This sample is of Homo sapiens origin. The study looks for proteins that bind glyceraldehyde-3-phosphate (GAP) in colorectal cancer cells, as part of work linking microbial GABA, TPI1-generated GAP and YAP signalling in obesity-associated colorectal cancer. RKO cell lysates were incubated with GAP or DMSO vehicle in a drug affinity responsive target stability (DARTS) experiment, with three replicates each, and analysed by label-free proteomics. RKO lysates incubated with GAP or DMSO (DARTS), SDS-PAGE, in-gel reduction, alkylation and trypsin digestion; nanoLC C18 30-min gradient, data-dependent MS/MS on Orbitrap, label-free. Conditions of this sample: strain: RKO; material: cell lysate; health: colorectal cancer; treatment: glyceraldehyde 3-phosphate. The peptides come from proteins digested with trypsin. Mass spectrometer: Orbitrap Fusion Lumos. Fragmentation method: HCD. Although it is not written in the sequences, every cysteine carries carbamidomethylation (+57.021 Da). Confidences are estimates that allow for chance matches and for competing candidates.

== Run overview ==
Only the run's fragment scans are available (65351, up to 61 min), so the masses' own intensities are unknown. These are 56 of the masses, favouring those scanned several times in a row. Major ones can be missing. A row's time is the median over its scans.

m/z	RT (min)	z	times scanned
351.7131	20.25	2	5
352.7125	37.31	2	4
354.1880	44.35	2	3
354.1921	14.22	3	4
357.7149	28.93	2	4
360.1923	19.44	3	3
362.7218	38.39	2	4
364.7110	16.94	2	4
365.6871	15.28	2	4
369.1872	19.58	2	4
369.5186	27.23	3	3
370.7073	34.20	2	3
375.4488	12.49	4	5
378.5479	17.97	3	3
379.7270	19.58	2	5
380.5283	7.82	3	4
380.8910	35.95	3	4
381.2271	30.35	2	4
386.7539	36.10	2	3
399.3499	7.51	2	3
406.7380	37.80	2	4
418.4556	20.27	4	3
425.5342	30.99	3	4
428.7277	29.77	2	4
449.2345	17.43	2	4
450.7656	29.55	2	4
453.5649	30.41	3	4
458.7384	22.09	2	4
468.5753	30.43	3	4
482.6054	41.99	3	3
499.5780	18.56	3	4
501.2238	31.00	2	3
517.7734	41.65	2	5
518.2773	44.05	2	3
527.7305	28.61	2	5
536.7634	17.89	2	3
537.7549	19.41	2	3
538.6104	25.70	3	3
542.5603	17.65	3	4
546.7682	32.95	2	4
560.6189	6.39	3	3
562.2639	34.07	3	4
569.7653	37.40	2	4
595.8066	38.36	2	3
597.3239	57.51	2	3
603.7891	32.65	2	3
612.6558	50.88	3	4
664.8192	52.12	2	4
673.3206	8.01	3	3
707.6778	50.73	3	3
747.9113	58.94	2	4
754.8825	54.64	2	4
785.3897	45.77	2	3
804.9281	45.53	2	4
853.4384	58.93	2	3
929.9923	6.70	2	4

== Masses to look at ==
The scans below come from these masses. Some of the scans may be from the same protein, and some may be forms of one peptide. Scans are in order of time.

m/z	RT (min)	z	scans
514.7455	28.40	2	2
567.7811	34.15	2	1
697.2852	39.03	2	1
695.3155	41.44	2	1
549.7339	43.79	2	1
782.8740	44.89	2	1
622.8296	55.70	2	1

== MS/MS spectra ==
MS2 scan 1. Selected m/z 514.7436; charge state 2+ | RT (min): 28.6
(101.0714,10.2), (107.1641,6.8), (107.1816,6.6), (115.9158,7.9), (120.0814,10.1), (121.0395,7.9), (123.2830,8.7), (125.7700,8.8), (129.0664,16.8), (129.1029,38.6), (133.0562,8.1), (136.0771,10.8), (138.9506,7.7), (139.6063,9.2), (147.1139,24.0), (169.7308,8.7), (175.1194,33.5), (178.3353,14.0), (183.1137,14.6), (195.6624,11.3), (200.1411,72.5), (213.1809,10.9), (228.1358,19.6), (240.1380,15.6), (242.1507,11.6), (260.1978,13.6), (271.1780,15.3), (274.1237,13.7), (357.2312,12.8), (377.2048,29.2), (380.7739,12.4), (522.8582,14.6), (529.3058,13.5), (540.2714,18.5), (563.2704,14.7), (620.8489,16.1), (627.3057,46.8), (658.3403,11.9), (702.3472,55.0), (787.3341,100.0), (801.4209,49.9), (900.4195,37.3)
Fragment ions: 147.1139 (y1 +K), 377.2048 (y3 +TE), 540.2714 (y4 +Y), 627.3057 (y5 +S), 787.3341 (y6 +C), 900.4195 (y7 +L), 129.0664 (b2 +GA), 242.1507 (b3 +L), 129.1029 (y1-H2O), 101.0714 (a2), 136.0771 (imm(Y))
Peptide call: GALCSYTEK
Probability: 0.99
From: Uridine phosphorylase 1 (UPP1, Q16831)

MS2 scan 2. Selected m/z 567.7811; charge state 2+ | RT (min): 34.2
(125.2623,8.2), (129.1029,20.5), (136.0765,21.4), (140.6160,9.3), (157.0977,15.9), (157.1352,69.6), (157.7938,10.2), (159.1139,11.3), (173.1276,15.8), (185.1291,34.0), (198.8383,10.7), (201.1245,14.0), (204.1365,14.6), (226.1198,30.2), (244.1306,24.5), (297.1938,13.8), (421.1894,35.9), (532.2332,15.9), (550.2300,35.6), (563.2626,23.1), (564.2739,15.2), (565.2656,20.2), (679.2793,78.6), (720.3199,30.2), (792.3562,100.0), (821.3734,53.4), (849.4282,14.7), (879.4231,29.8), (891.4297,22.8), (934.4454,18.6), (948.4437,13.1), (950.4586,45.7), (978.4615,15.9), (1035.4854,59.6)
Fragment ions: 204.1365 (y2 +GK), 421.1894 (y4 +GC), 550.2300 (y5 +E), 679.2793 (y6 +Q(deam)), 792.3562 (y7 +L), 891.4297 (y8 +V), 978.4615 (y9 +S), 1035.4854 (y10 +G), 157.0977 (b2 +VG), 244.1306 (b3 +S), 226.1198 (b3-H2O), 129.1029 (a2)
Peptide call: VGSVLQ(deam)EGCGK
Probability: 0.99
From: Succinate dehydrogenase [ubiquinone] flavoprotein subunit, mitochondrial (SDHA, P31040)

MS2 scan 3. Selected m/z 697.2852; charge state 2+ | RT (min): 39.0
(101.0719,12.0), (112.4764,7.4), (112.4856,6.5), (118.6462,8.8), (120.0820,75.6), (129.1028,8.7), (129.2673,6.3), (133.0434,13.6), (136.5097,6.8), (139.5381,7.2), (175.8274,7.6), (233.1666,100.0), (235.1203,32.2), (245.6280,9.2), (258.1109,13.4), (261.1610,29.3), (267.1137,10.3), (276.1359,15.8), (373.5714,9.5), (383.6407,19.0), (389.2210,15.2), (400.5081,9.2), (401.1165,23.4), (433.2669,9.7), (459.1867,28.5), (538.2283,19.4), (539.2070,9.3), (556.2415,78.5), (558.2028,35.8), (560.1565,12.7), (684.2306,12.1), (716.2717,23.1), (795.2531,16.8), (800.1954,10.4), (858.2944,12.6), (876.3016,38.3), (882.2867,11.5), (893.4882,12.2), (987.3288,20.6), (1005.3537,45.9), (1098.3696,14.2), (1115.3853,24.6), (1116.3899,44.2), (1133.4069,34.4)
Fragment ions: 459.1867 (y4), 556.2415 (y5 +P), 716.2717 (y6 +C), 876.3016 (y7 +C), 1005.3537 (y8 +E), 1133.4069 (y9 +Q), 261.1610 (b2 +LF), 389.2210 (b3 +Q), 538.2283 (y5-H2O), 858.2944 (y7-H2O), 987.3288 (y8-H2O), 1116.3899 (y9-NH3), 558.2028 (y9-H2O++), 233.1666 (a2), 235.1203 (internal PH), 258.1109 (internal QE), 276.1359 (internal FQ), 101.0719 (imm(Q)), 120.0820 (imm(F)), 133.0434 (imm(C(cam)))
Peptide call: LFQECCPHSTD
Probability: 0.99
From: Heterogeneous nuclear ribonucleoprotein K (HNRNPK, P61978)

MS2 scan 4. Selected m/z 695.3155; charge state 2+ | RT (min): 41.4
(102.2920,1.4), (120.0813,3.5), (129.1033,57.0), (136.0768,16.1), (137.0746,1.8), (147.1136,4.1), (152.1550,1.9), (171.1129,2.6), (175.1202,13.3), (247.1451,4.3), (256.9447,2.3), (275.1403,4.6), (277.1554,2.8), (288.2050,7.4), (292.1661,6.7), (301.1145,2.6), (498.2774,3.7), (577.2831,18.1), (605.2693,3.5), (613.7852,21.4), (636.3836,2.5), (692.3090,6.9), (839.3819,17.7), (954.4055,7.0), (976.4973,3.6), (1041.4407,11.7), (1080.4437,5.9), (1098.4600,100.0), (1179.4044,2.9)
Fragment ions: 175.1202 (y1 +R), 288.2050 (y2 +L), 577.2831 (y4 +CE), 692.3090 (y5 +D), 839.3819 (y6 +F), 954.4055 (y7 +D), 1041.4407 (y8 +S), 1098.4600 (y9 +G), 613.7852 (y10++ +K), 292.1661 (b2 +YK), 1080.4437 (y9-H2O), 605.2693 (y10-NH3++), 275.1403 (b2-NH3), 120.0813 (imm(F)), 136.0768 (imm(Y))
Peptide call: YKGSDFDCELR
Probability: 0.99
From: Heterogeneous nuclear ribonucleoprotein K (HNRNPK, P61978)

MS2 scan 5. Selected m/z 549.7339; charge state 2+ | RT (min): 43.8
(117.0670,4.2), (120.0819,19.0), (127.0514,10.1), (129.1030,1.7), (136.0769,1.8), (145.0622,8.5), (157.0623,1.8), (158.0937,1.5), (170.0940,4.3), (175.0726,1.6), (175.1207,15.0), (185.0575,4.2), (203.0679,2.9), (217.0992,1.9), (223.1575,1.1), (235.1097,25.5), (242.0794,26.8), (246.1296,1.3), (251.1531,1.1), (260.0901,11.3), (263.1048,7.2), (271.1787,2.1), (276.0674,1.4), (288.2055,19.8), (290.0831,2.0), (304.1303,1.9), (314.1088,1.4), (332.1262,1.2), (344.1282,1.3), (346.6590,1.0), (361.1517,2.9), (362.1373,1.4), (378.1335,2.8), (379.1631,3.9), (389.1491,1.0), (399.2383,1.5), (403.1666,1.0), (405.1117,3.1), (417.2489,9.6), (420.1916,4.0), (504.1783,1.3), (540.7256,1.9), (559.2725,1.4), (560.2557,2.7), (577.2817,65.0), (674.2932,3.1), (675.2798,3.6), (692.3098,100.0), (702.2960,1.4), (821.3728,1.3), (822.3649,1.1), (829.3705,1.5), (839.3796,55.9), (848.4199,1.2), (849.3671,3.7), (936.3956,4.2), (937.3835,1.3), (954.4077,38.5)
Against scan 4, this peptide measures about 291.16 Da lighter. Shared peaks include that scan's y1, y2, y4, y5, y6 and y7.
Fragment ions: 175.1207 (y1 +R), 288.2055 (y2 +L), 417.2489 (y3 +E), 577.2817 (y4 +C), 692.3098 (y5 +D), 346.6590 (y5++), 839.3796 (y6 +F), 420.1916 (y6++), 954.4077 (y7 +D), 145.0622 (b2 +GS), 260.0901 (b3 +D), 158.0937 (y1-NH3), 271.1787 (y2-NH3), 399.2383 (y3-H2O), 559.2725 (y4-H2O), 560.2557 (y4-NH3), 674.2932 (y5-H2O), 675.2798 (y5-NH3), 821.3728 (y6-H2O), 936.3956 (y7-H2O), 937.3835 (y7-NH3), 127.0514 (b2-H2O), 242.0794 (b3-H2O), 389.1491 (b4-H2O), 504.1783 (b5-H2O), 117.0670 (a2), 540.7256 (p-H2O++), 175.0726 (internal SD-CO), 185.0575 (internal SD-H2O), 203.0679 (internal SD), 235.1097 (internal DF-CO), 263.1048 (internal DF), 276.0674 (internal DC), 290.0831 (internal CE), 378.1335 (internal DFD), 403.1666 (internal CEL), 405.1117 (internal DCE), 120.0819 (imm(F))
Peptide call: GSDFDCELR
Probability: 0.99
From: Heterogeneous nuclear ribonucleoprotein K (HNRNPK, P61978)

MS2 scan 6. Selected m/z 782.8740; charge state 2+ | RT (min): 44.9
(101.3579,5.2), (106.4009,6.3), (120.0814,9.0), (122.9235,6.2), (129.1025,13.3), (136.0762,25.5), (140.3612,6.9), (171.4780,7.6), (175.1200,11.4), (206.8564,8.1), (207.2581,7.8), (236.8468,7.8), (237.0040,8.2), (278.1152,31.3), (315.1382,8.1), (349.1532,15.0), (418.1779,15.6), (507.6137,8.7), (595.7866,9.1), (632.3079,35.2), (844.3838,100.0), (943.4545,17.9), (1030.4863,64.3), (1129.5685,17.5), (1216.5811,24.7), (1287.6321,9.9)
Fragment ions: 175.1200 (y1 +R), 632.3079 (y6), 844.3838 (y8 +PD), 943.4545 (y9 +V), 1030.4863 (y10 +S), 1216.5811 (y12 +SV), 1287.6321 (y13 +A), 278.1152 (b2 +YN), 349.1532 (b3 +A), 418.1779 (b4-H2O), 136.0762 (imm(Y))
Peptide call: YNASVSVPDSSGPER
Probability: 0.99
From: Heterogeneous nuclear ribonucleoprotein K (HNRNPK, P61978)

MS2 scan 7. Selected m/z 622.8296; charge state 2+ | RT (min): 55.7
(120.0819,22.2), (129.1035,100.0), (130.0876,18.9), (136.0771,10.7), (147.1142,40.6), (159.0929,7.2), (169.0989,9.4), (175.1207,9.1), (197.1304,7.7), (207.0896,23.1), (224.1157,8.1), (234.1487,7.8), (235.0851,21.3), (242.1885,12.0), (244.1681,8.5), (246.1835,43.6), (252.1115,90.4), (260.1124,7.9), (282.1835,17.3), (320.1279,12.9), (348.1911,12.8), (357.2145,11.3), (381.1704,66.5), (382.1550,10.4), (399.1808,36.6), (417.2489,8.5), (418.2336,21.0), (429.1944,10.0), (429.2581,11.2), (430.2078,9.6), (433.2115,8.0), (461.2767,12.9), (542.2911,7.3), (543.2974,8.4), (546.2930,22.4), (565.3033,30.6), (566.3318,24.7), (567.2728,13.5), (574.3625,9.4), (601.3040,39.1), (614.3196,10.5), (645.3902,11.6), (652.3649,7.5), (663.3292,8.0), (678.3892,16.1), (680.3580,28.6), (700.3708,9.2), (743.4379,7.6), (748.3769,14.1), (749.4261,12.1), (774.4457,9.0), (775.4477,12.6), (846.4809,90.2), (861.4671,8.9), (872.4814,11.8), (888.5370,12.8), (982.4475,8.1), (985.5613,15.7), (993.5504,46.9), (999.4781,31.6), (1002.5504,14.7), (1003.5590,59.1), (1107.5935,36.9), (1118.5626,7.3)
Fragment ions: 147.1142 (y1 +K), 246.1835 (y2 +V), 418.2336 (y4 +GD), 565.3033 (y5 +F), 678.3892 (y6 +L), 749.4261 (y7 +A), 846.4809 (y8 +P), 993.5504 (y9 +F), 1107.5935 (y10 +N), 252.1115 (b2 +HN), 399.1808 (b3 +F), 567.2728 (b5 +PA), 680.3580 (b6 +L), 999.4781 (b9 +FGD), 129.1035 (y1-H2O), 130.0876 (y1-NH3), 235.0851 (b2-NH3), 381.1704 (b3-H2O), 382.1550 (b3-NH3), 663.3292 (b6-NH3), 982.4475 (b9-NH3), 224.1157 (a2), 652.3649 (a6), 614.3196 (p-NH3++), 169.0989 (internal PA), 282.1835 (internal PAL), 320.1279 (internal FGD), 433.2115 (internal LFGD), 601.3040 (internal PALFGD), 120.0819 (imm(F))
Peptide call: HNFPALFGDVK
Probability: 0.99
From: Uridine phosphorylase 1 (UPP1, Q16831)

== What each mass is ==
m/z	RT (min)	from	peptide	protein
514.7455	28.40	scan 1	GALCSYTEK	UPP1
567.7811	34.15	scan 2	VGSVLQ(deam)EGCGK	SDHA
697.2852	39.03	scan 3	LFQECCPHSTD	HNRNPK
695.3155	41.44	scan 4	YKGSDFDCELR	HNRNPK
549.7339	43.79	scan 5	GSDFDCELR	HNRNPK
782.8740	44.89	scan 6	YNASVSVPDSSGPER	HNRNPK
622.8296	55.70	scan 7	HNFPALFGDVK	UPP1

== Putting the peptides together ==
- Scans 1 and 7: 2 peptides of Uridine phosphorylase 1 (UPP1, Q16831). These scans cover residues 44-54 and 222-230 of its 310 residues.
- Scans 3, 4, 5 and 6: 4 peptides of Heterogeneous nuclear ribonucleoprotein K (HNRNPK, P61978). These scans cover residues 72-86, 138-148 and 180-190 of its 463 residues.